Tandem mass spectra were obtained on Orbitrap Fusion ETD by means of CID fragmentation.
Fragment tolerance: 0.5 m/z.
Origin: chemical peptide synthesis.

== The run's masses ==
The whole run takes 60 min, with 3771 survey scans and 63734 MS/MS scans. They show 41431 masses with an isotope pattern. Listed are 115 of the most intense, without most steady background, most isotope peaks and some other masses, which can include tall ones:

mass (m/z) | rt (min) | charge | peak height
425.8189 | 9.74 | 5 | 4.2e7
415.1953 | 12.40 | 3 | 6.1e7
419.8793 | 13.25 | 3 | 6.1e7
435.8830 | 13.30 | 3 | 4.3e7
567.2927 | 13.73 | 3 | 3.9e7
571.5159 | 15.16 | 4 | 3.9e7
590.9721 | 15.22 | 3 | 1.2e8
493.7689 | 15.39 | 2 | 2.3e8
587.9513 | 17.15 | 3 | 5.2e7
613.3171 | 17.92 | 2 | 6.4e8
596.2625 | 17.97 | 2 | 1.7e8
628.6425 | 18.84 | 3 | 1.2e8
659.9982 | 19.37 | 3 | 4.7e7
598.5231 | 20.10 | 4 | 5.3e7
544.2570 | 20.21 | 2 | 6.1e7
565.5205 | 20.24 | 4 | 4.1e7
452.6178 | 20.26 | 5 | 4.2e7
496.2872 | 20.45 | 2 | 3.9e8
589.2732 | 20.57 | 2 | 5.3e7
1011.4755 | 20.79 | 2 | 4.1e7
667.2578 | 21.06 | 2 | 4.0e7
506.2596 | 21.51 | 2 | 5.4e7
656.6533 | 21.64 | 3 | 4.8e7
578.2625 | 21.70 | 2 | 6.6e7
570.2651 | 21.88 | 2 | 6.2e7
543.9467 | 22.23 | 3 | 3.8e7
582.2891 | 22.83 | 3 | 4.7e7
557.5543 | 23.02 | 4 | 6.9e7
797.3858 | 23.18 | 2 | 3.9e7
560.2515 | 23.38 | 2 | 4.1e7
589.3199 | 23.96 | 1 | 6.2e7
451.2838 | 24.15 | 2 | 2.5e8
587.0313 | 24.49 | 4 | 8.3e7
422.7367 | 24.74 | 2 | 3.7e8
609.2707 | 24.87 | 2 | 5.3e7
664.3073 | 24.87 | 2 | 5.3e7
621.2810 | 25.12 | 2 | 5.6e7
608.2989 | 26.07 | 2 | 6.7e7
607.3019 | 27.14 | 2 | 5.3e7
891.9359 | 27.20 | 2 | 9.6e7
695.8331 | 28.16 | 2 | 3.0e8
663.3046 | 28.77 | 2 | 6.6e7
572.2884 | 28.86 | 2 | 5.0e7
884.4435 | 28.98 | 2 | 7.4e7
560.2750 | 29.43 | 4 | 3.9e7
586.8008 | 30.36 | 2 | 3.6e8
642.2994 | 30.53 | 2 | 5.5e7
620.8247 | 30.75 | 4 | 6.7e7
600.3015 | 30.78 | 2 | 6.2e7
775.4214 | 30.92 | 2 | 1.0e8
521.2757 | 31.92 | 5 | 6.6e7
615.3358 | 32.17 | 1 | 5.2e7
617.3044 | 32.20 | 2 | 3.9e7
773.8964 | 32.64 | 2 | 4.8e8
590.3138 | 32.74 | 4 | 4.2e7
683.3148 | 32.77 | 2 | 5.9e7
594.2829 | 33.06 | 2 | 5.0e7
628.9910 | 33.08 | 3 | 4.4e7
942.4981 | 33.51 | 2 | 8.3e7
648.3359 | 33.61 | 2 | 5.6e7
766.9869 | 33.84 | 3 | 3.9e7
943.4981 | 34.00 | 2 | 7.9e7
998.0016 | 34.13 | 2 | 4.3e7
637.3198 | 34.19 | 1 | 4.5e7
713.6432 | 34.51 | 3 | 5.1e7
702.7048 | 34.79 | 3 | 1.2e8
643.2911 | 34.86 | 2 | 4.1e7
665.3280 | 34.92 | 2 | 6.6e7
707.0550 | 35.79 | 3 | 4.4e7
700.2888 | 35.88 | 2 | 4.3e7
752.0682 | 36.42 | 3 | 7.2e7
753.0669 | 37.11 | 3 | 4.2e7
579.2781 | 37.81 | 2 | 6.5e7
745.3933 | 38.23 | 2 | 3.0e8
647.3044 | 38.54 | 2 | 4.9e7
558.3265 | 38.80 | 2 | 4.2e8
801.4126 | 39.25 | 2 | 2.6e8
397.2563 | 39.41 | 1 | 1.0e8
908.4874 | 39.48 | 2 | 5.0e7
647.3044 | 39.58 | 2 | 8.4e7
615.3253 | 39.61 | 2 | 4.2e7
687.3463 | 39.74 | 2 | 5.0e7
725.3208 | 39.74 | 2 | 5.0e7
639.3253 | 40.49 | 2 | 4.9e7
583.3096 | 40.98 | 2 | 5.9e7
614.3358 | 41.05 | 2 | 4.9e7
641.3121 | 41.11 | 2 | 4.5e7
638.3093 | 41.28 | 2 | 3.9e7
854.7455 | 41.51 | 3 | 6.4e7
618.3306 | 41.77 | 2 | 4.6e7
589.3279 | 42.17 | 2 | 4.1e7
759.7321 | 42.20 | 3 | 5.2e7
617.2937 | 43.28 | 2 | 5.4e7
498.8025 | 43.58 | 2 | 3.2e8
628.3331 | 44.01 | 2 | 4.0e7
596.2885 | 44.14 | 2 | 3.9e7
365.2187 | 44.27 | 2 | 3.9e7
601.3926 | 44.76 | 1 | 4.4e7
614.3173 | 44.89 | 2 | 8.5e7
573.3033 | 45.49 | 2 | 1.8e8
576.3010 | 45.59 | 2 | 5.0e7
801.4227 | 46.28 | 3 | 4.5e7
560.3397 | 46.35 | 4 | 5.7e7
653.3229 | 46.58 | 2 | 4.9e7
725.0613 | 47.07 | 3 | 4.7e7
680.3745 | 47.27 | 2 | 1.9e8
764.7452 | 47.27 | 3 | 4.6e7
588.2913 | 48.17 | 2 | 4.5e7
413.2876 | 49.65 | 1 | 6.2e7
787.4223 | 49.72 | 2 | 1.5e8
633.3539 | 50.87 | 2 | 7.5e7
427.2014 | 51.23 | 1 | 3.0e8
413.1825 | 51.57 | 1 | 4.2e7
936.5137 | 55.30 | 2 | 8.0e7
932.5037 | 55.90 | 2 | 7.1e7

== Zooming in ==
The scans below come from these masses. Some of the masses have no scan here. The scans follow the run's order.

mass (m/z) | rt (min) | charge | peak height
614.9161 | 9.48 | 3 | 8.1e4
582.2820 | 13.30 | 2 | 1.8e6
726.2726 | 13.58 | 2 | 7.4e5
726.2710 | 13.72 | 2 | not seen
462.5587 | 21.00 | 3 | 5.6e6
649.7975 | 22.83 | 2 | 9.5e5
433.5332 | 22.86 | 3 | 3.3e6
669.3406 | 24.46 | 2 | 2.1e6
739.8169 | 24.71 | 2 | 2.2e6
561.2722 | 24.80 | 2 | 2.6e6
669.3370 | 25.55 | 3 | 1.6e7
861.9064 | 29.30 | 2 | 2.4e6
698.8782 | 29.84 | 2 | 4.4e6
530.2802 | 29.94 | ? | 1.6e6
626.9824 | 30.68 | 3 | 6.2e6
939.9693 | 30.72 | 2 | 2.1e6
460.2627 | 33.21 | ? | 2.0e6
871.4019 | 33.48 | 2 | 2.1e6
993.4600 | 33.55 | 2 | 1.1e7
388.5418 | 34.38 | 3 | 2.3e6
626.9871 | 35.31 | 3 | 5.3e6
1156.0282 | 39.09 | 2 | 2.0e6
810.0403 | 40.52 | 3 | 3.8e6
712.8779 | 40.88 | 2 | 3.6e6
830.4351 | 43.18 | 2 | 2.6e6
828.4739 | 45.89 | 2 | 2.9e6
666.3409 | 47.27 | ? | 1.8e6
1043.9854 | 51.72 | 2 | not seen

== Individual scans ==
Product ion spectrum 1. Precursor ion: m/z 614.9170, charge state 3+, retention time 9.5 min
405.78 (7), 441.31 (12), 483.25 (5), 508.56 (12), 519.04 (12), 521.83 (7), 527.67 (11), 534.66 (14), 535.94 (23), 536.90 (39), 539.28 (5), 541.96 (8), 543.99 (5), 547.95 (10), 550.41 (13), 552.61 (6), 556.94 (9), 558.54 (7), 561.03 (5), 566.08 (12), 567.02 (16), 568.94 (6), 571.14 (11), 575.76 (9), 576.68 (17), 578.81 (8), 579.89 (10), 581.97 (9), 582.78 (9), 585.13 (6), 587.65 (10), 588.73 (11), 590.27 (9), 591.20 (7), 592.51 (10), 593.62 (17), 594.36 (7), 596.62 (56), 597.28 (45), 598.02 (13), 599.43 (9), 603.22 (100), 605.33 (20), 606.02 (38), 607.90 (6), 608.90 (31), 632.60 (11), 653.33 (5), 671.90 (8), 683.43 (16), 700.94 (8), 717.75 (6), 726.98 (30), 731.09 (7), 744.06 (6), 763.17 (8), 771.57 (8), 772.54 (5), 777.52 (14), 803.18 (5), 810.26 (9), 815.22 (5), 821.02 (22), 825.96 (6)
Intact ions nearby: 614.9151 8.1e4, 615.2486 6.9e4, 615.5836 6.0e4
Marked peaks: [(810.26, "y9"), (405.78, "y9(2+)"), (441.31, "y10(2+) +A"), (653.33, "y14(2+)"), (726.98, "y15(2+) +M[Oxidation]"), (777.52, "y16(2+) +T"), (821.02, "y17(2+) +S"), (603.22, "b13(2+)"), (536.90, "b11-H2O(2+)"), (608.90, "precursor-H2O(3+)")]
Assignment: DSSTM[Oxidation]SHTVAGGGSGDHSH - 90%

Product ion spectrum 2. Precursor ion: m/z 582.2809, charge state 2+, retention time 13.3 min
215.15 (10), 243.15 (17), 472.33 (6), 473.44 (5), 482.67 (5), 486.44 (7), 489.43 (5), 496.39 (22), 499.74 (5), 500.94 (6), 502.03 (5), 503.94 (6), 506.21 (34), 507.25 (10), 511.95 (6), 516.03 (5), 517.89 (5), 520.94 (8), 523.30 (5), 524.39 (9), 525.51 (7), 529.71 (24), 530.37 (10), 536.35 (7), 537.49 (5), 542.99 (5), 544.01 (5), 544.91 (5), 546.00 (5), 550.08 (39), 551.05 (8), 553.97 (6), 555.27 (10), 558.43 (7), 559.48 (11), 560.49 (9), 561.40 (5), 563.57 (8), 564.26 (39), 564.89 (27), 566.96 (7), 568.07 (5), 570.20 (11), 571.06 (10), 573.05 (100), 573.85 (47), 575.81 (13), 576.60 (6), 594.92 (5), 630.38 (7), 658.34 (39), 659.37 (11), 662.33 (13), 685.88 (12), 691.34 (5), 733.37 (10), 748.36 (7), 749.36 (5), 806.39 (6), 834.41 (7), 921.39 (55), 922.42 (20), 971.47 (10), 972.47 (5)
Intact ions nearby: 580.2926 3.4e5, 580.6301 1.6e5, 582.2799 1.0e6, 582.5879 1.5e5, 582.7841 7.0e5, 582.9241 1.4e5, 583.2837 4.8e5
Marked peaks: [(506.21, "y5"), (662.33, "y6 +R"), (733.37, "y7 +A"), (834.41, "y8 +T"), (921.39, "y9 +S"), (243.15, "b2 +LE"), (658.34, "b6"), (971.47, "b9 +PSE"), (529.71, "b10(2+) +S"), (215.15, "a2"), (630.38, "a6"), (573.05, "precursor-H2O(2+)"), (507.25, "y5 M+1"), (659.37, "b6 M+1"), (922.42, "y9 M+1"), (972.47, "b9 M+1")]
Assignment: LESTARPSESS - 99%

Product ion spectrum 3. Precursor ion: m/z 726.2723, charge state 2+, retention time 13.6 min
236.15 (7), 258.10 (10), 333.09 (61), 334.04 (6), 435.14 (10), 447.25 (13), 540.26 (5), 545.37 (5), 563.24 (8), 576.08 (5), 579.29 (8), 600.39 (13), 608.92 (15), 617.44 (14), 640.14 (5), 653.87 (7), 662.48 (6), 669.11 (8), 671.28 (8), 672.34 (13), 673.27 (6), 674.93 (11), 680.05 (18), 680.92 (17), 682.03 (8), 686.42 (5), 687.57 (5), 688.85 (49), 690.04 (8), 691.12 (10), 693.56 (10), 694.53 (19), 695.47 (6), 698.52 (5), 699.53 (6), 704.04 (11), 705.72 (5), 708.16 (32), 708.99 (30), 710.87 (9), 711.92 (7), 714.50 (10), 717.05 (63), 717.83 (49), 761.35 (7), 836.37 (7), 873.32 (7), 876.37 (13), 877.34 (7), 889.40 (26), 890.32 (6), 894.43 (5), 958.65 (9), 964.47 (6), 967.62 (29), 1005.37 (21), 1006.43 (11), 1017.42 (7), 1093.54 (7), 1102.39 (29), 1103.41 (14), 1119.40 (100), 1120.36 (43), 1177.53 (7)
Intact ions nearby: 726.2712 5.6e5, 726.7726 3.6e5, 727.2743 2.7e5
Marked peaks: [(236.15, "y2 +C[Carbamidomethyl]G"), (333.09, "y3 +P"), (447.25, "y4 +N"), (576.08, "y5 +E"), (691.12, "y6 +D"), (889.40, "y8 +PT"), (1017.42, "y9 +K"), (1177.53, "y10 +C[Carbamidomethyl]"), (435.14, "b3 +C[Carbamidomethyl]NC[Carbamidomethyl]"), (563.24, "b4 +K"), (761.35, "b6 +PT"), (876.37, "b7 +D"), (1005.37, "b8 +E"), (1119.40, "b9 +N"), (608.92, "b10(2+) +P"), (688.85, "b11(2+) +C[Carbamidomethyl]"), (258.10, "b2-NH3"), (1102.39, "b9-NH3"), (717.05, "precursor-H2O(2+)"), (877.34, "b7 M+1"), (890.32, "y8 M+1"), (1006.43, "b8 M+1"), (1103.41, "b9-NH3 M+1"), (1120.36, "b9 M+1")]
Assignment: C[Carbamidomethyl]NC[Carbamidomethyl]KPTDENPC[Carbamidomethyl]G - 99%

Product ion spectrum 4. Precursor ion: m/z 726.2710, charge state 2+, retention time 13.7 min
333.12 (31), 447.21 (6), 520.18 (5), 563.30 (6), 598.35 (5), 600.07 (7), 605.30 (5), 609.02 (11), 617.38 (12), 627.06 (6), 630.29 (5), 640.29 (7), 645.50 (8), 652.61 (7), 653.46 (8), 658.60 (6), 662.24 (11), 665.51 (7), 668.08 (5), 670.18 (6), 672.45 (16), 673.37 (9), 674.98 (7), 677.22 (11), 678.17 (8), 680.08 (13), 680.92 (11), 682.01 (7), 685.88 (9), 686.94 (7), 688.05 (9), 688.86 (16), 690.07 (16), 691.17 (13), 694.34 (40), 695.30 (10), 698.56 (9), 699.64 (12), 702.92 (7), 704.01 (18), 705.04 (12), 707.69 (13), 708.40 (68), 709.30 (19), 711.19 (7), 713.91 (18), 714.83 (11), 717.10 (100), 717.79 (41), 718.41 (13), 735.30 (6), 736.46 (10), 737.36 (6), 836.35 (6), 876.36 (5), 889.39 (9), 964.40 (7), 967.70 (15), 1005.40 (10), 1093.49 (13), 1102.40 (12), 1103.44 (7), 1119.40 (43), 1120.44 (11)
The same precursor as scan 3 and at about the same time. Recurring here: scan 3's b4, b7, b8, b9, b11(2+), y3, y4 and y8.
Marked peaks: [(333.12, "y3 +PC[Carbamidomethyl]G"), (447.21, "y4 +N"), (889.39, "y8"), (563.30, "b4"), (876.36, "b7 +PTD"), (1005.40, "b8 +E"), (1119.40, "b9 +N"), (688.86, "b11(2+) +PC[Carbamidomethyl]"), (1102.40, "b9-NH3"), (717.10, "precursor-H2O(2+)"), (1103.44, "b9-NH3 M+1"), (1120.44, "b9 M+1")]
Assignment: C[Carbamidomethyl]NC[Carbamidomethyl]KPTDENPC[Carbamidomethyl]G - 99%

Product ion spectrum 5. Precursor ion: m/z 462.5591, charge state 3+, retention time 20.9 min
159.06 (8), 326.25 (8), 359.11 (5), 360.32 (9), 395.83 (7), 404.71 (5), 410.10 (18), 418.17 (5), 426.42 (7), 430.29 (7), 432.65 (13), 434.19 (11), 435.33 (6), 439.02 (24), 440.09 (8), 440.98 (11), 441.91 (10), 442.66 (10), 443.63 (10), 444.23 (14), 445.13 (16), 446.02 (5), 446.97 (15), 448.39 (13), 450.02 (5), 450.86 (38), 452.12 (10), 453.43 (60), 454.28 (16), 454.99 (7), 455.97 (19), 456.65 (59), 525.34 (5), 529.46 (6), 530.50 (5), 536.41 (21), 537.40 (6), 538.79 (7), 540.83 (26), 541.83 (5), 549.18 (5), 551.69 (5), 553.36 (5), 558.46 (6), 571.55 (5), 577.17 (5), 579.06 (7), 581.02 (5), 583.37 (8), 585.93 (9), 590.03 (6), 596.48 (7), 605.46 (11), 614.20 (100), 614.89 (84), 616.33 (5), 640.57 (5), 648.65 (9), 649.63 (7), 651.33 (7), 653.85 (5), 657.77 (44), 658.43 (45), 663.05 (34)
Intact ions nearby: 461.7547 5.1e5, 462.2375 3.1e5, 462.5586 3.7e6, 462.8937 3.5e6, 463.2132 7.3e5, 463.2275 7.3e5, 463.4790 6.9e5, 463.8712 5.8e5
Marked peaks: [(651.33, "y5"), (326.25, "y5(2+)"), (536.41, "y9(2+)"), (585.93, "y10(2+) +V"), (614.20, "y11(2+) +G"), (410.10, "y11(3+)"), (657.77, "y12(2+) +S"), (159.06, "b2 +AS"), (452.12, "b5 +GVH"), (538.79, "b11(2+)"), (434.19, "b5-H2O"), (439.02, "y12(3+) or y7(2+)"), (456.65, "precursor-H2O(3+)")]
Assignment: ASGVHGPEGFHYK - 99%

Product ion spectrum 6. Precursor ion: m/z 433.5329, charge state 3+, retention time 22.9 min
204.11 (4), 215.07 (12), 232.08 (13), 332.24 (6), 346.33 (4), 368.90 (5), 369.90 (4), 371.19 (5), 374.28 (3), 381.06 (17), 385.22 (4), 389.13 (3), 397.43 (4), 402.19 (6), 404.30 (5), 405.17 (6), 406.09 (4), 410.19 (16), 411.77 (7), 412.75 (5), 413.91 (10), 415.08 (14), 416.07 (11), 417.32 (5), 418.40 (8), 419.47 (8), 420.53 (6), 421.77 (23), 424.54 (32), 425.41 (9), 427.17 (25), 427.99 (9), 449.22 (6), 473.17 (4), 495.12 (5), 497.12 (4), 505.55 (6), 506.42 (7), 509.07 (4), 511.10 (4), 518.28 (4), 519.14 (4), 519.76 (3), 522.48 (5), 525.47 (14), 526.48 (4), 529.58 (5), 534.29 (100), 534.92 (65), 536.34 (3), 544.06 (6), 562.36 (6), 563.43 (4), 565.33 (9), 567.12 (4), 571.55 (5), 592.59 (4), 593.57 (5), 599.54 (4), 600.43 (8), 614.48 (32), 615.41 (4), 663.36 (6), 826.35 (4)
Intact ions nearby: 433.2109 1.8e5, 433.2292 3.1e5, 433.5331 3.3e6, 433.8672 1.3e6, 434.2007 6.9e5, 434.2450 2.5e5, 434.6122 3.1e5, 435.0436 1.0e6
Marked peaks: [(562.36, "y4"), (663.36, "y5 +T"), (826.35, "y6 +Y"), (413.91, "y6(2+)"), (449.22, "y7(2+) +A"), (534.29, "y9(2+) +GL"), (614.48, "y10(2+) +C[Carbamidomethyl]"), (410.19, "y10(3+)"), (232.08, "b2 +AC[Carbamidomethyl]"), (402.19, "b4 +GL"), (473.17, "b5 +A"), (427.17, "b8(2+) +YTD"), (525.47, "y9-H2O(2+)"), (204.11, "a2")]
Assignment: AC[Carbamidomethyl]GLAYTDYHK - 99%

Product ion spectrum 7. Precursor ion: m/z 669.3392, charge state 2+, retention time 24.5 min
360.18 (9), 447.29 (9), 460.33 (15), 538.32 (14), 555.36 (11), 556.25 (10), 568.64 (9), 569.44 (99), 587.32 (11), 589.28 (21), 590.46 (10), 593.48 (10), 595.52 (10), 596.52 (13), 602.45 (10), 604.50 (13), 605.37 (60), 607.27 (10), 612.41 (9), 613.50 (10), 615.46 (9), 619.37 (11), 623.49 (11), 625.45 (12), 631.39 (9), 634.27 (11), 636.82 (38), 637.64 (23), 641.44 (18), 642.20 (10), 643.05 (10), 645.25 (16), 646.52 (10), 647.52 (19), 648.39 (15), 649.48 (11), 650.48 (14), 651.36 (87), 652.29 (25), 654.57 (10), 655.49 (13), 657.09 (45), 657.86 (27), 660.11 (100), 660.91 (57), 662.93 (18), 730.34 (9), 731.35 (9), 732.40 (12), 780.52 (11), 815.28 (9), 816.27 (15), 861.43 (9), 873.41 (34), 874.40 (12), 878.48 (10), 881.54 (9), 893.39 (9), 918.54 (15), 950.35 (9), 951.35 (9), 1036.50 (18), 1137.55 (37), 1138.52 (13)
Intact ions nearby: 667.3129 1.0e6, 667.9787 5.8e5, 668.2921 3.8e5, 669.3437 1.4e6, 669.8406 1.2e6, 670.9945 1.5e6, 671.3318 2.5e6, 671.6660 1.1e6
Marked peaks: [(460.33, "y5"), (589.28, "y6 +E"), (816.27, "y8 +NI"), (873.41, "y9 +G"), (1036.50, "y10 +Y"), (1137.55, "y11 +T"), (569.44, "y11(2+)"), (878.48, "b8"), (447.29, "b4-H2O"), (731.35, "b7-H2O"), (732.40, "b7-NH3"), (861.43, "b8-NH3"), (660.11, "precursor-H2O(2+)"), (590.46, "y6 M+1"), (874.40, "y9 M+1"), (1138.52, "y11 M+1")]
Assignment: TVTYGNIEGNAAK - 99%

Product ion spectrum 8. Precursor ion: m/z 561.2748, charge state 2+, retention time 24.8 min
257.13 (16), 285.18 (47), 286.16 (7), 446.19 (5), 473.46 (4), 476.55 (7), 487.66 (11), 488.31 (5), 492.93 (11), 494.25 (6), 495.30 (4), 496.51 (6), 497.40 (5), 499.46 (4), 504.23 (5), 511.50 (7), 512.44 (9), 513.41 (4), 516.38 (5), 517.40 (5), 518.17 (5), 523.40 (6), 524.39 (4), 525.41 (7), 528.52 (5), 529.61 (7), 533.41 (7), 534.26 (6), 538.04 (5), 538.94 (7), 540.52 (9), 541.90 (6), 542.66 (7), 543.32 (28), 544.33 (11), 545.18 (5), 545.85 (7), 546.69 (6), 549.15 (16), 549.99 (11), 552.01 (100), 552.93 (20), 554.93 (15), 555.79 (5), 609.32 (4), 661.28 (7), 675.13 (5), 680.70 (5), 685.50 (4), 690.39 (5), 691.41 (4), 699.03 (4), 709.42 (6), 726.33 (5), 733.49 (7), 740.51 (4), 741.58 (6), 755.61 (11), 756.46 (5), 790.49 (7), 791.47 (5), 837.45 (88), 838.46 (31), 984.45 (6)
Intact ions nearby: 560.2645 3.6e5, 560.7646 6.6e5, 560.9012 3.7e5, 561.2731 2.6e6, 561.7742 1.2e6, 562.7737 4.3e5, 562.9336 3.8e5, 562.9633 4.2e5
Marked peaks: [(512.44, "y4"), (837.45, "y7 +PEV"), (984.45, "y8 +F"), (492.93, "y8(2+)"), (709.42, "b6"), (285.18, "y2 or b2"), (552.01, "precursor-H2O(2+)"), (838.46, "y7 M+1")]
Assignment: HFPEVVQHE - 99%

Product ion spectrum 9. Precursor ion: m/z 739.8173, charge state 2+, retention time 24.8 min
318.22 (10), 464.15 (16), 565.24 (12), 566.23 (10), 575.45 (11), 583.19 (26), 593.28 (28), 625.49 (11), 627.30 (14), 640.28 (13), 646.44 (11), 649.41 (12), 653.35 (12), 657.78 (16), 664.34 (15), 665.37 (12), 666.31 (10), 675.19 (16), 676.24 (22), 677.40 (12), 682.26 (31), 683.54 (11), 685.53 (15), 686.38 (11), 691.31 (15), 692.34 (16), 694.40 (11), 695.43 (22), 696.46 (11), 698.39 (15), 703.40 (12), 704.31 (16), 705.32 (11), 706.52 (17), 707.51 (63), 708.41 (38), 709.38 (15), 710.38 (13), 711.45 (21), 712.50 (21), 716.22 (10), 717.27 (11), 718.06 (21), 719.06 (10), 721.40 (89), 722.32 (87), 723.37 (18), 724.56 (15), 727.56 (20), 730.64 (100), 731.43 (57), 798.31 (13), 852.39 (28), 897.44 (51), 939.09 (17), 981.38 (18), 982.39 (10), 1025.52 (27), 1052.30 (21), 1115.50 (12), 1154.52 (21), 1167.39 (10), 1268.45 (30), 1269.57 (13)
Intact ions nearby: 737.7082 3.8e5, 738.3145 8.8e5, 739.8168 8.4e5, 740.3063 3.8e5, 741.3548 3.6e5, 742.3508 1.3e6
Marked peaks: [(464.15, "y3 +C[Carbamidomethyl]ER"), (593.28, "y4 +E"), (692.34, "y5 +V"), (852.39, "y6 +C[Carbamidomethyl]"), (981.38, "y7 +E"), (1052.30, "y8 +A"), (1167.39, "y9 +D"), (1268.45, "y10 +T"), (691.31, "y11(2+) +L"), (627.30, "b6"), (682.26, "y11-H2O(2+)"), (730.64, "precursor-H2O(2+)"), (982.39, "y7 M+1"), (1269.57, "y10 M+1")]
Assignment: PLTDAEC[Carbamidomethyl]VEC[Carbamidomethyl]ER - 99%

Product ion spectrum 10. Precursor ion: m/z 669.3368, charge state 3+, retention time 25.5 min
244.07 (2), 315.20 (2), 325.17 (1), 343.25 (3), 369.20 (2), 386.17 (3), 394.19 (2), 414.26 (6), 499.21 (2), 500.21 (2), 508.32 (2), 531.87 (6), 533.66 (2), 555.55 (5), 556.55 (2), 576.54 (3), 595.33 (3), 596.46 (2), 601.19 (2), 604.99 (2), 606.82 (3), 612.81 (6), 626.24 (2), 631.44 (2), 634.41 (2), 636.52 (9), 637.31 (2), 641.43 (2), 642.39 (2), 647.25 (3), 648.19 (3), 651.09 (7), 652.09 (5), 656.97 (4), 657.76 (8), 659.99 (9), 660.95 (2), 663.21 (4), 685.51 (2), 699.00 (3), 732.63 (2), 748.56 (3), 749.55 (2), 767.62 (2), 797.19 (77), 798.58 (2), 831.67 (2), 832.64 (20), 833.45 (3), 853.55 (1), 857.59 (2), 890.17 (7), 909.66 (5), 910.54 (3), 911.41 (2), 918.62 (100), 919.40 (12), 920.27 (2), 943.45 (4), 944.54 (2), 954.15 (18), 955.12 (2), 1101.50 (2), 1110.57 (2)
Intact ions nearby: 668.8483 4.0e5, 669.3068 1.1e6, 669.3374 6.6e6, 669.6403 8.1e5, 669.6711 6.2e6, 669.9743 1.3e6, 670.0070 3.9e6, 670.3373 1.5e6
Marked peaks: [(508.32, "y4"), (595.33, "y5 +S"), (767.62, "y7 +TA"), (634.41, "y12(2+)"), (699.00, "y13(2+) +E"), (748.56, "y14(2+) +V"), (797.19, "y15(2+) +P"), (832.64, "y16(2+) +A"), (890.17, "y17(2+) +D"), (918.62, "y18(2+) +G"), (954.15, "y19(2+) +A"), (636.52, "y19(3+)"), (343.25, "b4"), (414.26, "b5 +A"), (1110.57, "b12"), (798.58, "b17(2+)")]
Assignment: VAGDAPVEQATAETASPVHR - 99%

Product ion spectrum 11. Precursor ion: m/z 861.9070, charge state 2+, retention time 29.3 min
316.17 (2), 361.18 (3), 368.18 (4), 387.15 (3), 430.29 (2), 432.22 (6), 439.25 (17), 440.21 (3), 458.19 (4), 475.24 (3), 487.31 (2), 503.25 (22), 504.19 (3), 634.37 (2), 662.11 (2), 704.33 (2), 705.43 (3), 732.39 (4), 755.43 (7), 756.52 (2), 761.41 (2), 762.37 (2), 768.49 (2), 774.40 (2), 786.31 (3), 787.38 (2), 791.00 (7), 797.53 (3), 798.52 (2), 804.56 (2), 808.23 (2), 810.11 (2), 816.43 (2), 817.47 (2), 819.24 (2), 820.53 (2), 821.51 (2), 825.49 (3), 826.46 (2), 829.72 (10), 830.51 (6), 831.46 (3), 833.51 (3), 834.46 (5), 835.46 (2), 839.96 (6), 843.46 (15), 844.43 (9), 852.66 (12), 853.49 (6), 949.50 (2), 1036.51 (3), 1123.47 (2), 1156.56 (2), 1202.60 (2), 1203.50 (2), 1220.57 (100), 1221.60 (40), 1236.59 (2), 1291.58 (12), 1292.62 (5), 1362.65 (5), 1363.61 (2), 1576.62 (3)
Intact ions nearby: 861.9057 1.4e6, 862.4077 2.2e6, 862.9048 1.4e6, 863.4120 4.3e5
Marked peaks: [(487.31, "y4"), (634.37, "y5 +M[Oxidation]"), (705.43, "y6 +A"), (834.46, "y7 +E"), (949.50, "y8 +D"), (1036.51, "y9 +S"), (1123.47, "y10 +S"), (1220.57, "y11 +P"), (1291.58, "y12 +A"), (1362.65, "y13 +A"), (361.18, "b4"), (432.22, "b5 +A"), (503.25, "b6 +A"), (774.40, "b9 +PSS"), (1236.59, "b13"), (1576.62, "b16 +NLI"), (816.43, "y7-H2O"), (817.47, "y7-NH3"), (1202.60, "y11-H2O"), (1203.50, "y11-NH3"), (852.66, "precursor-H2O(2+)"), (504.19, "b6 M+1"), (835.46, "y7 M+1"), (1221.60, "y11 M+1"), (1292.62, "y12 M+1"), (1363.61, "y13 M+1")]
Assignment: SAAMAAPSSDEAM[Oxidation]NLIK - 99%

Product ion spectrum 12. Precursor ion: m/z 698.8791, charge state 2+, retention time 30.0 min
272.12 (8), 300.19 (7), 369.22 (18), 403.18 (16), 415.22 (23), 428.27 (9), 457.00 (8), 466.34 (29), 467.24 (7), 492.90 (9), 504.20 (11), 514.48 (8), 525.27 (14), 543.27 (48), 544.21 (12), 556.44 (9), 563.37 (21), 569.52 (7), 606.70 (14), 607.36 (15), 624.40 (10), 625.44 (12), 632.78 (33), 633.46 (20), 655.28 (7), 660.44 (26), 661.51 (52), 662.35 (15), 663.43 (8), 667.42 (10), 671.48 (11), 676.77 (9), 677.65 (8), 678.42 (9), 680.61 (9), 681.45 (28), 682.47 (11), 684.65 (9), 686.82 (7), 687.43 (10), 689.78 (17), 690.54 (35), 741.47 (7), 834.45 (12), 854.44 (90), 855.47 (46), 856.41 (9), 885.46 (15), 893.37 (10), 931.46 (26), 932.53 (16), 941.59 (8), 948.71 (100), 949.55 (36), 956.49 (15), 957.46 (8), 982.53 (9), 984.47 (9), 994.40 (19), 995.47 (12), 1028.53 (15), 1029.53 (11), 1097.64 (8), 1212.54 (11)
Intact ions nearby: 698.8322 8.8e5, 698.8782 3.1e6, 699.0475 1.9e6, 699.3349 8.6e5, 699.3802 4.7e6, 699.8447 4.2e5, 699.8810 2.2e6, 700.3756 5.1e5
Marked peaks: [(369.22, "y4"), (466.34, "y5 +P"), (563.37, "y6 +P"), (660.44, "y7 +P"), (854.44, "y9 +PP"), (982.53, "y10 +K"), (1212.54, "y12 +DD"), (300.19, "b3 +ALD"), (415.22, "b4 +D"), (543.27, "b5 +K"), (834.45, "b8 +PPP"), (931.46, "b9 +P"), (1028.53, "b10 +P"), (661.51, "b13(2+) +PPV"), (525.27, "b5-H2O"), (689.78, "precursor-H2O(2+)"), (467.24, "y5 M+1"), (544.21, "b5 M+1"), (855.47, "y9 M+1"), (932.53, "b9 M+1"), (1029.53, "b10 M+1")]
Assignment: ALDDKPPPPPPPVG - 99%

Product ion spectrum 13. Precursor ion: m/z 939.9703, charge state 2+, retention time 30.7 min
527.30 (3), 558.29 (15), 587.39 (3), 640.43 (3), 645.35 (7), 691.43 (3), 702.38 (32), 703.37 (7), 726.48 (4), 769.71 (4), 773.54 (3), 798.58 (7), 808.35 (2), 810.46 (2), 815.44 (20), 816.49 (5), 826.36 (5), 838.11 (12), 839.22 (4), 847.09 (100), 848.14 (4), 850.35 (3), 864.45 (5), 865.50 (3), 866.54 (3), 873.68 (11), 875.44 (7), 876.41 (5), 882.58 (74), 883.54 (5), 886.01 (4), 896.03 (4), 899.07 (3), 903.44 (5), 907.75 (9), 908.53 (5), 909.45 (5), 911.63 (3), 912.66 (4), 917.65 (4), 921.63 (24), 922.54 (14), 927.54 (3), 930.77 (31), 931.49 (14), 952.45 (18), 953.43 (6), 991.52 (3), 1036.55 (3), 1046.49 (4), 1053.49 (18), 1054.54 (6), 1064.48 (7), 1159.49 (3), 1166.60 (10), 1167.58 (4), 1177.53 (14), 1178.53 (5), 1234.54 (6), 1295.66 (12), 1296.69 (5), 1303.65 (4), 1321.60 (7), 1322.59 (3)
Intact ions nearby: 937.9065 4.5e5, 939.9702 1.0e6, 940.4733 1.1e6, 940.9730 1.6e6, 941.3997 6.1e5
Marked peaks: [(558.29, "y5"), (645.35, "y6 +S"), (702.38, "y7 +G"), (815.44, "y8 +L"), (952.45, "y9 +H"), (1053.49, "y10 +T"), (1166.60, "y11 +L"), (1295.66, "y12 +E"), (826.36, "b8"), (927.54, "b9 +T"), (1064.48, "b10 +H"), (1177.53, "b11 +L"), (1234.54, "b12 +G"), (1321.60, "b13 +S"), (882.58, "y17-H2O(2+)"), (808.35, "b8-H2O"), (1046.49, "b10-H2O"), (1159.49, "b11-H2O"), (1303.65, "b13-H2O"), (930.77, "precursor-H2O(2+)"), (703.37, "y7 M+1"), (816.49, "y8 M+1"), (953.43, "y9 M+1"), (1054.54, "y10 M+1"), (1167.58, "y11 M+1"), (1178.53, "b11 M+1"), (1296.69, "y12 M+1"), (1322.59, "b13 M+1")]
Assignment: PWGSGVELTHLGSPSAQR - 90%

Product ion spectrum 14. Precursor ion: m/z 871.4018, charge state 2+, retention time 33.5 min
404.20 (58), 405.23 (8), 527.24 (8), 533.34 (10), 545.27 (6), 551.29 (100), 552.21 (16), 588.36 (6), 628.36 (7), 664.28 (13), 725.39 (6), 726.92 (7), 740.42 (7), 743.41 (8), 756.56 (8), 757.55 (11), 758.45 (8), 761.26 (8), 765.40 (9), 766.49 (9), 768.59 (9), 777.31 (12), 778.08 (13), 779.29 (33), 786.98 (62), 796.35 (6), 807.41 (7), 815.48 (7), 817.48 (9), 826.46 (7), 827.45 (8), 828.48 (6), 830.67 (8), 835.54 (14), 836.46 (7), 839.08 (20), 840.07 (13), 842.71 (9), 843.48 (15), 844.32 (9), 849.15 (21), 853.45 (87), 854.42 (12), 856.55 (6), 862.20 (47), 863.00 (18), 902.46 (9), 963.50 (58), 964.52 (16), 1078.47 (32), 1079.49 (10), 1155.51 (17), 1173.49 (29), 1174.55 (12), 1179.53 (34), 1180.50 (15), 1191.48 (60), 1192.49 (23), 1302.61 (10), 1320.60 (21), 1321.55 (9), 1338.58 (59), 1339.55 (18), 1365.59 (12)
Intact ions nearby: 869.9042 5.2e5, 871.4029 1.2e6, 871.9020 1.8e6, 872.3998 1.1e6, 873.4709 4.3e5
Marked peaks: [(404.20, "y3 +PC[Carbamidomethyl]K"), (551.29, "y4 +F"), (765.40, "y6 +TI"), (963.50, "y8 +PT"), (1078.47, "y9 +D"), (1179.53, "y10 +T"), (1365.59, "y12 +GE"), (726.92, "y13(2+) +S"), (777.31, "y14(2+) +T"), (779.29, "b8"), (1191.48, "b12"), (1338.58, "b13 +F"), (533.34, "y4-H2O"), (545.27, "b6-H2O"), (761.26, "b8-H2O"), (1173.49, "b12-H2O"), (1320.60, "b13-H2O"), (664.28, "b7 or y5"), (862.20, "precursor-H2O(2+)"), (405.23, "y3 M+1"), (552.21, "y4 M+1"), (964.52, "y8 M+1"), (1079.49, "y9 M+1"), (1174.55, "b12-H2O M+1"), (1180.50, "y10 M+1"), (1192.49, "b12 M+1"), (1321.55, "b13-H2O M+1"), (1339.55, "b13 M+1")]
Assignment: STTSGETDPTTIFPC[Carbamidomethyl]K - 99%

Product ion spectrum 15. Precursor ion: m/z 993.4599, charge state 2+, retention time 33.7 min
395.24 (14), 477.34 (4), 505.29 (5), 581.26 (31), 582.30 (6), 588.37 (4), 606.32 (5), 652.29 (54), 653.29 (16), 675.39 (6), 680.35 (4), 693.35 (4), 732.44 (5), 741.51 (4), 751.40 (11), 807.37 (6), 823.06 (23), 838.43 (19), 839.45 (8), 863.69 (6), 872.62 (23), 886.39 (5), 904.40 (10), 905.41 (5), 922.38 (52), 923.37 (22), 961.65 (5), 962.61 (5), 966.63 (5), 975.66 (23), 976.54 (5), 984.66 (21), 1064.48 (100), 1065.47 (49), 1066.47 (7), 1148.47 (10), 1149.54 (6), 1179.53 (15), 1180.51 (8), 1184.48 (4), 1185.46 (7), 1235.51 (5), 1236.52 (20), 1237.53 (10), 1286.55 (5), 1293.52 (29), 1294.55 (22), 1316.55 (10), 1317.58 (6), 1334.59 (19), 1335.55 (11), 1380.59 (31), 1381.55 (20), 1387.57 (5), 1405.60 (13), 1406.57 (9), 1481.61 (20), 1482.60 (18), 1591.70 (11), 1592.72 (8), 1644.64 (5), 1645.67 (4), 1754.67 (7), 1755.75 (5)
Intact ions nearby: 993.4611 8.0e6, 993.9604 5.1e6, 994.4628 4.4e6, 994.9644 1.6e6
Marked peaks: [(395.24, "y3 +YGR"), (581.26, "y5 +GE"), (652.29, "y6 +A"), (751.40, "y7 +V"), (838.43, "y8 +S"), (1064.48, "y10 +PE"), (1179.53, "y11 +D"), (1236.52, "y12 +G"), (1293.52, "y13 +G"), (1380.59, "y14 +S"), (1481.61, "y15 +T"), (741.51, "y15(2+)"), (1644.64, "y16 +Y"), (823.06, "y16(2+)"), (872.62, "y17(2+) +V"), (505.29, "b4"), (606.32, "b5 +T"), (693.35, "b6 +S"), (807.37, "b8 +GG"), (922.38, "b9 +D"), (1148.47, "b11 +PE"), (1235.51, "b12 +S"), (1334.59, "b13 +V"), (1405.60, "b14 +A"), (1591.70, "b16 +GE"), (1754.67, "b17 +Y"), (588.37, "b5-H2O"), (675.39, "b6-H2O"), (904.40, "b9-H2O"), (1316.55, "b13-H2O"), (1387.57, "b14-H2O"), (477.34, "a4"), (984.66, "precursor-H2O(2+)"), (582.30, "y5 M+1"), (653.29, "y6 M+1"), (839.45, "y8 M+1"), (923.37, "b9 M+1"), (1065.47, "y10 M+1"), (1149.54, "b11 M+1"), (1180.51, "y11 M+1"), (1237.53, "y12 M+1"), (1294.55, "y13 M+1"), (1335.55, "b13 M+1"), (1381.55, "y14 M+1"), (1406.57, "b14 M+1"), (1482.60, "y15 M+1"), (1592.72, "b16 M+1"), (1645.67, "y16 M+1"), (1755.75, "b17 M+1")]
Assignment: LEVYTSGGDPESVAGEYGR - 99%

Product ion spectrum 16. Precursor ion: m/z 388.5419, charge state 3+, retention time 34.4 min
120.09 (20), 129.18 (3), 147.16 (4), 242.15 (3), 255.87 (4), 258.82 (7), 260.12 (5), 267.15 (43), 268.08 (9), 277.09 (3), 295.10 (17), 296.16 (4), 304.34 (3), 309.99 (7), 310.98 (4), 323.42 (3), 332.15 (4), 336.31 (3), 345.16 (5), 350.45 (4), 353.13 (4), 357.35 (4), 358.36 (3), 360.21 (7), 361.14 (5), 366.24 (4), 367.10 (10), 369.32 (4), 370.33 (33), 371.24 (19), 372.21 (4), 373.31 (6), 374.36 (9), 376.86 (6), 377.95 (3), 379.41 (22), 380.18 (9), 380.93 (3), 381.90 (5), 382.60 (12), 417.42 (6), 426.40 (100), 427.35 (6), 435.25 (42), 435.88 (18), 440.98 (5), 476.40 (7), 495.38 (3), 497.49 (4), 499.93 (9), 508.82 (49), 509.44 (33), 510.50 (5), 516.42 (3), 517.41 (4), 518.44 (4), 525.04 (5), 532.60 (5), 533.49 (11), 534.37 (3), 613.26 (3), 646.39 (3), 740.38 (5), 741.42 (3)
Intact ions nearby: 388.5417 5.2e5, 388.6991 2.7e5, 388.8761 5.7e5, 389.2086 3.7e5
Marked peaks: [(147.16, "y1 +K"), (260.12, "y2 +L"), (373.31, "y3 +L"), (740.38, "y6 +TEH"), (435.25, "y7(2+) +E"), (508.82, "y8(2+) +F"), (295.10, "b2 +FF"), (509.44, "b8(2+)"), (426.40, "y7-H2O(2+)"), (499.93, "y8-H2O(2+)"), (267.15, "a2"), (382.60, "precursor-H2O(3+)"), (120.09, "F immonium"), (741.42, "y6 M+1")]
Assignment: FFETEHLLK - 99%

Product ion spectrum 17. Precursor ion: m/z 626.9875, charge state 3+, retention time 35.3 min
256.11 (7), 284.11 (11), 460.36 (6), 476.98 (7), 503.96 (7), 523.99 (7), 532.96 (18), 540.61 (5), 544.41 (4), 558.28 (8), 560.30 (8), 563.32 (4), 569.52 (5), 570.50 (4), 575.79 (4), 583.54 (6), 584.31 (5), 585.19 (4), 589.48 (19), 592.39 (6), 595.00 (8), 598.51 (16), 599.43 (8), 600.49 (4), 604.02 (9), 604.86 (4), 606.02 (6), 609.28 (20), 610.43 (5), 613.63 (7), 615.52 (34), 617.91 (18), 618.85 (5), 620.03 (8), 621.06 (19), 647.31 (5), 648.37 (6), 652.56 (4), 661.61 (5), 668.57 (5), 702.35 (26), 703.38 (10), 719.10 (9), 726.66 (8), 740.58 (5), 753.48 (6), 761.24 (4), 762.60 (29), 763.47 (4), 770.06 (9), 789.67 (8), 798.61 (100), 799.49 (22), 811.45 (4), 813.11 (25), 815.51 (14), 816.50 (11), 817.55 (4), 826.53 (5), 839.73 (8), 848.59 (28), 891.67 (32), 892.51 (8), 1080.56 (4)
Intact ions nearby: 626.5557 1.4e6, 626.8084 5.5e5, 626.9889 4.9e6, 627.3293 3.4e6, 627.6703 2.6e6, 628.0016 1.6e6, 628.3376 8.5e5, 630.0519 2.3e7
The same neutral mass as scan 13, at another charge, but 5 min later. Shared peaks include that scan's b8, y5, y7 and y8.
Marked peaks: [(558.28, "y5"), (702.35, "y7 +GS"), (815.51, "y8 +L"), (476.98, "y9(2+) +H"), (648.37, "y12(2+) +ELT"), (726.66, "y14(2+) +GV"), (770.06, "y15(2+) +S"), (798.61, "y16(2+) +G"), (891.67, "y17(2+) +W"), (284.11, "b2 +PW"), (826.53, "b8"), (589.48, "b11(2+) +THL"), (617.91, "b12(2+) +G"), (753.48, "b15(2+) +SPS"), (256.11, "a2"), (532.96, "b10(2+) or y16(3+)"), (621.06, "precursor-H2O(3+)"), (703.38, "y7 M+1")]
Assignment: PWGSGVELTHLGSPSAQR - 99%

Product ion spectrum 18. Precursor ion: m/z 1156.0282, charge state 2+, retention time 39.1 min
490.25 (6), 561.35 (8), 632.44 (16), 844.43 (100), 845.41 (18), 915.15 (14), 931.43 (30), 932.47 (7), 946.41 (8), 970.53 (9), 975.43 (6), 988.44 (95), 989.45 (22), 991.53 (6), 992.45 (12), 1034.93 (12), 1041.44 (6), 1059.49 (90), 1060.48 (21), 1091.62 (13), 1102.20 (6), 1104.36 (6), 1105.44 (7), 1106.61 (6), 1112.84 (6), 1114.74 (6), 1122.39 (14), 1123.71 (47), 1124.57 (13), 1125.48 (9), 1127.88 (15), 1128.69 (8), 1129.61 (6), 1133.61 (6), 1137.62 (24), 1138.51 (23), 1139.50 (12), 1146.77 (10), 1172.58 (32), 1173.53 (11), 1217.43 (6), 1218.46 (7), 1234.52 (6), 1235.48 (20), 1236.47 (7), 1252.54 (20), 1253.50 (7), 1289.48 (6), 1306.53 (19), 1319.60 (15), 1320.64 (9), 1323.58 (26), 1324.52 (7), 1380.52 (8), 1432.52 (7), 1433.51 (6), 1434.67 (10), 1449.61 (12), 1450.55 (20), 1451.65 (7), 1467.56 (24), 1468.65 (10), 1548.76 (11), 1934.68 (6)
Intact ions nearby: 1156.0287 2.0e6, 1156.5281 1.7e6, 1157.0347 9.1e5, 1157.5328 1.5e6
Marked peaks: [(490.25, "y4"), (561.35, "y5 +A"), (632.44, "y6 +A"), (844.43, "y8 +PD"), (931.43, "y9 +S"), (988.44, "y10 +G"), (1059.49, "y11 +A"), (1172.58, "y12 +L"), (1319.60, "y13 +F"), (1434.67, "y14 +D"), (1548.76, "y15 +N"), (1034.93, "y19(2+)"), (992.45, "b8"), (1252.54, "b10 +FL"), (1323.58, "b11 +A"), (1380.52, "b12 +G"), (1467.56, "b13 +S"), (970.53, "y10-H2O"), (1041.44, "y11-H2O"), (975.43, "b8-NH3"), (1122.39, "b9-NH3"), (1234.52, "b10-H2O"), (1235.48, "b10-NH3"), (1306.53, "b11-NH3"), (1449.61, "b13-H2O"), (1450.55, "b13-NH3"), (1146.77, "precursor-H2O(2+)"), (845.41, "y8 M+1"), (932.47, "y9 M+1"), (989.45, "y10 M+1"), (1060.48, "y11 M+1"), (1173.53, "y12 M+1"), (1236.47, "b10-NH3 M+1"), (1253.50, "b10 M+1"), (1320.64, "y13 M+1"), (1324.52, "b11 M+1"), (1451.65, "b13-NH3 M+1"), (1468.65, "b13 M+1")]
Assignment: LEYNNENDFLAGSPDAAIDSR - 99%

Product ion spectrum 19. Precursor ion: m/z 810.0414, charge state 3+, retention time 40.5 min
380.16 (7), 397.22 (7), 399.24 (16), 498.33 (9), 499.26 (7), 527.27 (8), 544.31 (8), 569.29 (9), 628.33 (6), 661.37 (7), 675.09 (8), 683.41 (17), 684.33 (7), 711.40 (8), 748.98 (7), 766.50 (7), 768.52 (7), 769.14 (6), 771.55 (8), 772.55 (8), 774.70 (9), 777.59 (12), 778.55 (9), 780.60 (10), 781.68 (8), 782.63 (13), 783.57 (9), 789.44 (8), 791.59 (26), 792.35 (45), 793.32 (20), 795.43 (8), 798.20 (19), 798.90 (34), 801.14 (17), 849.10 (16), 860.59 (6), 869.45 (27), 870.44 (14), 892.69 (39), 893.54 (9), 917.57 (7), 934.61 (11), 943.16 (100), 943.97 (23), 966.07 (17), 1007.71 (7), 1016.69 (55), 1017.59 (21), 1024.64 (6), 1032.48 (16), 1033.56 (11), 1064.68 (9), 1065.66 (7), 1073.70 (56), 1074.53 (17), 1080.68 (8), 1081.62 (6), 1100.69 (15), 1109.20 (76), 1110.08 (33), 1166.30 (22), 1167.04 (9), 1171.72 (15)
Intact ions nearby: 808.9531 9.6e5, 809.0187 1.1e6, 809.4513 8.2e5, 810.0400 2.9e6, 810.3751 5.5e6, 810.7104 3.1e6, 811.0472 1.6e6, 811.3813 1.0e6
Marked peaks: [(399.24, "y3 +SHR"), (498.33, "y4 +V"), (569.29, "y5 +A"), (683.41, "y6 +N"), (869.45, "y7 +W"), (1032.48, "y8 +Y"), (675.09, "y11(2+) +TSQ"), (792.35, "y13(2+) +SF"), (849.10, "y14(2+) +N"), (892.69, "y15(2+) +S"), (943.16, "y16(2+) +T"), (1016.69, "y17(2+) +F"), (1073.70, "y18(2+) +N"), (1109.20, "y19(2+) +A"), (1166.30, "y20(2+) +N"), (397.22, "b4"), (544.31, "b5 +F"), (1080.68, "b10"), (780.60, "b14(2+)"), (966.07, "b17(2+) +WNA"), (1064.68, "y18-H2O(2+)"), (380.16, "b4-NH3"), (527.27, "b5-NH3"), (628.33, "b6-NH3"), (771.55, "b14-H2O(2+)"), (684.33, "y6 M+1"), (870.44, "y7 M+1"), (1033.56, "y8 M+1"), (1081.62, "b10 M+1")]
Assignment: PNANFTSNSFTSQYWNAVSHR - 99%

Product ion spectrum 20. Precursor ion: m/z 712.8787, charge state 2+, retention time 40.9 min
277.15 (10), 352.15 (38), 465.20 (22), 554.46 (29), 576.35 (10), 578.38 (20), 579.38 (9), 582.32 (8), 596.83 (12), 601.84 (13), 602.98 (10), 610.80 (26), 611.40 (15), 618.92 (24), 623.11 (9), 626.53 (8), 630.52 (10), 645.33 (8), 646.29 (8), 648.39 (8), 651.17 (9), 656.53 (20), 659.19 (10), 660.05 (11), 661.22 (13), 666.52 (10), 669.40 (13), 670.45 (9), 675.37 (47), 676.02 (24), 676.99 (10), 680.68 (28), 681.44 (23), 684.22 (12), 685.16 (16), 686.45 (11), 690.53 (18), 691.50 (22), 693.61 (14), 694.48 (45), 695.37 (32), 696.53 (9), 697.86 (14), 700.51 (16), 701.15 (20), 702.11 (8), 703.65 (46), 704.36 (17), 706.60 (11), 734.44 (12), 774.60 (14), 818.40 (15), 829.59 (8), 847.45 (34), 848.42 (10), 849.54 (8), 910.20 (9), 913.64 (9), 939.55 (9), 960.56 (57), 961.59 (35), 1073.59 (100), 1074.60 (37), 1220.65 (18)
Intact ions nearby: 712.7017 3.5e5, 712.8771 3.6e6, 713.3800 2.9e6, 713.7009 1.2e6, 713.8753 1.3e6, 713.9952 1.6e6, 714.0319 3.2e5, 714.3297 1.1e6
Marked peaks: [(352.15, "y3 +M[Oxidation]EG"), (465.20, "y4 +I"), (578.38, "y5 +L"), (691.50, "y6 +L"), (656.53, "y12(2+)"), (576.35, "b5"), (734.44, "b7 +GT"), (847.45, "b8 +L"), (960.56, "b9 +L"), (1073.59, "b10 +I"), (1220.65, "b11 +M[Oxidation]"), (675.37, "b12(2+) +E"), (703.65, "precursor-H2O(2+)"), (579.38, "y5 M+1"), (848.42, "b8 M+1"), (961.59, "b9 M+1"), (1074.60, "b10 M+1")]
Assignment: IPLDHGTLLIM[Oxidation]EG - 99%

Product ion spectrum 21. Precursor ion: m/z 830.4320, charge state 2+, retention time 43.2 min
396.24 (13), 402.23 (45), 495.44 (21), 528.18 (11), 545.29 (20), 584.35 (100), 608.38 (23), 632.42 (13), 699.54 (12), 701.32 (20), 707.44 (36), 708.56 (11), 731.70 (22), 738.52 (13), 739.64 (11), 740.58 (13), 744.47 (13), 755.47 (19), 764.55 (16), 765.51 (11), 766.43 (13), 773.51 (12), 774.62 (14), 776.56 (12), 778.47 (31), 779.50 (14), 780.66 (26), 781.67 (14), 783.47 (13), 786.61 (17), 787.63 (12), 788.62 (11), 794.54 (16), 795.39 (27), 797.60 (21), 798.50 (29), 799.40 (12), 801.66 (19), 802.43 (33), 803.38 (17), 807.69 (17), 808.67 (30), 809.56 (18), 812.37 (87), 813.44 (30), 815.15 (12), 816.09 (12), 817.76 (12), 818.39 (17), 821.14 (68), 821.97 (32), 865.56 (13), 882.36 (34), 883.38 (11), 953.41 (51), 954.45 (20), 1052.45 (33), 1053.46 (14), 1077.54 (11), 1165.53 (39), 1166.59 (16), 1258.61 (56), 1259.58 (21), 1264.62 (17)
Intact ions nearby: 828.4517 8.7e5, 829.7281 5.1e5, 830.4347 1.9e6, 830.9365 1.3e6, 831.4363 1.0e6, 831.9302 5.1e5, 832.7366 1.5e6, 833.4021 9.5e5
Marked peaks: [(402.23, "y4"), (632.42, "y6 +DD"), (795.39, "y7 +Y"), (882.36, "y8 +S"), (953.41, "y9 +A"), (1052.45, "y10 +V"), (1165.53, "y11 +L"), (1264.62, "y12 +V"), (396.24, "b5"), (608.38, "b7 +VL"), (707.44, "b8 +V"), (778.47, "b9 +A"), (865.56, "b10 +S"), (1258.61, "b13 +YDD"), (821.14, "precursor-H2O(2+)"), (708.56, "b8 M+1"), (779.50, "b9 M+1"), (883.38, "y8 M+1"), (954.45, "y9 M+1"), (1053.46, "y10 M+1"), (1166.59, "y11 M+1"), (1259.58, "b13 M+1")]
Assignment: PGGALVLVASYDDPGTK - 99%

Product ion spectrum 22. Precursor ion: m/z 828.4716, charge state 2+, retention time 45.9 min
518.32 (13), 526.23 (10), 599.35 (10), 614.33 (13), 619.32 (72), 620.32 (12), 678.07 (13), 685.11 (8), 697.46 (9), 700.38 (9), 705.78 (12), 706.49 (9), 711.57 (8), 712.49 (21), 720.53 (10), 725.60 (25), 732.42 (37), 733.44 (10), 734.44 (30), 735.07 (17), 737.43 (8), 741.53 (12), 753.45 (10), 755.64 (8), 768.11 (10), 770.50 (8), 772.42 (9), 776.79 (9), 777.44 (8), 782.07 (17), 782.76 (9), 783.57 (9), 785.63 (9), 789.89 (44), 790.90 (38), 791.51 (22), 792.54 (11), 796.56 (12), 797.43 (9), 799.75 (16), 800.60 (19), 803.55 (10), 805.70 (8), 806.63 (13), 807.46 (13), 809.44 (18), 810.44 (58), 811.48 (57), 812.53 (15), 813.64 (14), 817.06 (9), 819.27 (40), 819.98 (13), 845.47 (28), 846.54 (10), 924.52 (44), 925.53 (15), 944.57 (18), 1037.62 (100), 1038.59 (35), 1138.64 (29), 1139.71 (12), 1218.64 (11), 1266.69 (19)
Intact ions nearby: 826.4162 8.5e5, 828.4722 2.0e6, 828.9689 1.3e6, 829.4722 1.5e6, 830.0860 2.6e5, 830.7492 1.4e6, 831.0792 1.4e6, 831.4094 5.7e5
Marked peaks: [(518.32, "y7"), (619.32, "y8 +T"), (732.42, "y9 +I"), (845.47, "y10 +L"), (944.57, "y11 +V"), (599.35, "b6"), (712.49, "b7 +I"), (924.52, "b9 +VL"), (1037.62, "b10 +I"), (1138.64, "b11 +T"), (1266.69, "b13 +GA"), (734.44, "b16(2+) +GSG"), (819.27, "precursor-H2O(2+)"), (620.32, "y8 M+1"), (733.44, "y9 M+1"), (846.54, "y10 M+1"), (925.53, "b9 M+1"), (1038.59, "b10 M+1"), (1139.71, "b11 M+1")]
Assignment: KNVAGEIVLITGAGSGLG - 99%

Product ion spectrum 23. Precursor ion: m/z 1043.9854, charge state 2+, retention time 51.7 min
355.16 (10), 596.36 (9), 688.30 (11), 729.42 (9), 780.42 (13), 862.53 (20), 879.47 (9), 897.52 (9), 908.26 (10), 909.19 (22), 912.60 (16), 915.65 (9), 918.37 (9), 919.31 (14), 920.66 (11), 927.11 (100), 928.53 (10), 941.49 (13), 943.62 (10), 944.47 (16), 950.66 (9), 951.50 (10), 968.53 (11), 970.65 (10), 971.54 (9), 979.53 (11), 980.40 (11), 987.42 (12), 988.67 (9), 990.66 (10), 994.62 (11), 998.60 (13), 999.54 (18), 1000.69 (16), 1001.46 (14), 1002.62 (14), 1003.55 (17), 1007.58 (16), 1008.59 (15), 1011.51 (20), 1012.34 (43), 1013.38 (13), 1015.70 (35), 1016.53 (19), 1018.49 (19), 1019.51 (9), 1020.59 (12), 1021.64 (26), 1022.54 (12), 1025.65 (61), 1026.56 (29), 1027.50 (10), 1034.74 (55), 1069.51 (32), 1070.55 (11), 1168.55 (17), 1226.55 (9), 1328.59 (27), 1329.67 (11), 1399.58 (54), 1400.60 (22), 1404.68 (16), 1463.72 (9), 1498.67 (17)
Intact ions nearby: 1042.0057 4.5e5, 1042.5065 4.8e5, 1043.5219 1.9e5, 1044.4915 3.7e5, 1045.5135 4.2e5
Marked peaks: [(355.16, "y4"), (596.36, "y6 +LQ"), (780.42, "y8 +AL"), (1069.51, "y10 +C[Carbamidomethyl]E"), (1168.55, "y11 +V"), (1328.59, "y12 +C[Carbamidomethyl]"), (1399.58, "y13 +A"), (1498.67, "y14 +V"), (927.11, "y17(2+) +PEQ"), (970.65, "y18(2+) +S"), (688.30, "b6"), (919.31, "b8 +AC[Carbamidomethyl]"), (1018.49, "b9 +V"), (1034.74, "precursor-H2O(2+)"), (1019.51, "b9 M+1"), (1070.55, "y10 M+1"), (1329.67, "y12 M+1"), (1400.60, "y13 M+1")]
Assignment: FSPEQVAC[Carbamidomethyl]VC[Carbamidomethyl]EALLQAGHA - 99%

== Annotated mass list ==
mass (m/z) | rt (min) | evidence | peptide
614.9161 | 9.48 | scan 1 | DSSTM[Oxidation]SHTVAGGGSGDHSH
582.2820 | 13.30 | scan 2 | LESTARPSESS
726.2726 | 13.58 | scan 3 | C[Carbamidomethyl]NC[Carbamidomethyl]KPTDENPC[Carbamidomethyl]G
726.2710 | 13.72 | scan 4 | C[Carbamidomethyl]NC[Carbamidomethyl]KPTDENPC[Carbamidomethyl]G
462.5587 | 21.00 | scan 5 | ASGVHGPEGFHYK
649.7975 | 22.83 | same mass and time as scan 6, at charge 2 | AC[Carbamidomethyl]GLAYTDYHK
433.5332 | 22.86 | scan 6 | AC[Carbamidomethyl]GLAYTDYHK
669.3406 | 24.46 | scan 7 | TVTYGNIEGNAAK
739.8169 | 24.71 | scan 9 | PLTDAEC[Carbamidomethyl]VEC[Carbamidomethyl]ER
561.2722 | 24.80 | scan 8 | HFPEVVQHE
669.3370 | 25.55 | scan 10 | VAGDAPVEQATAETASPVHR
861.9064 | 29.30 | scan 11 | SAAMAAPSSDEAM[Oxidation]NLIK
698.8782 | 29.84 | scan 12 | ALDDKPPPPPPPVG
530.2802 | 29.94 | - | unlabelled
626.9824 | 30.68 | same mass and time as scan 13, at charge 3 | PWGSGVELTHLGSPSAQR
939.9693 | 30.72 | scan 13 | PWGSGVELTHLGSPSAQR
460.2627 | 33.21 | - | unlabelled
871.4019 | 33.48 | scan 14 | STTSGETDPTTIFPC[Carbamidomethyl]K
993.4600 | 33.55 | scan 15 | LEVYTSGGDPESVAGEYGR
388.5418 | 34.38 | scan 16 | FFETEHLLK
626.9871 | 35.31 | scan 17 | PWGSGVELTHLGSPSAQR
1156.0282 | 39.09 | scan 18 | LEYNNENDFLAGSPDAAIDSR
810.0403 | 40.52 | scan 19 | PNANFTSNSFTSQYWNAVSHR
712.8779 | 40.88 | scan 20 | IPLDHGTLLIM[Oxidation]EG
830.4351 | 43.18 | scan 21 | PGGALVLVASYDDPGTK
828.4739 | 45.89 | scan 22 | KNVAGEIVLITGAGSGLG
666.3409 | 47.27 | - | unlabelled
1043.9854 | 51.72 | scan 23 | FSPEQVAC[Carbamidomethyl]VC[Carbamidomethyl]EALLQAGHA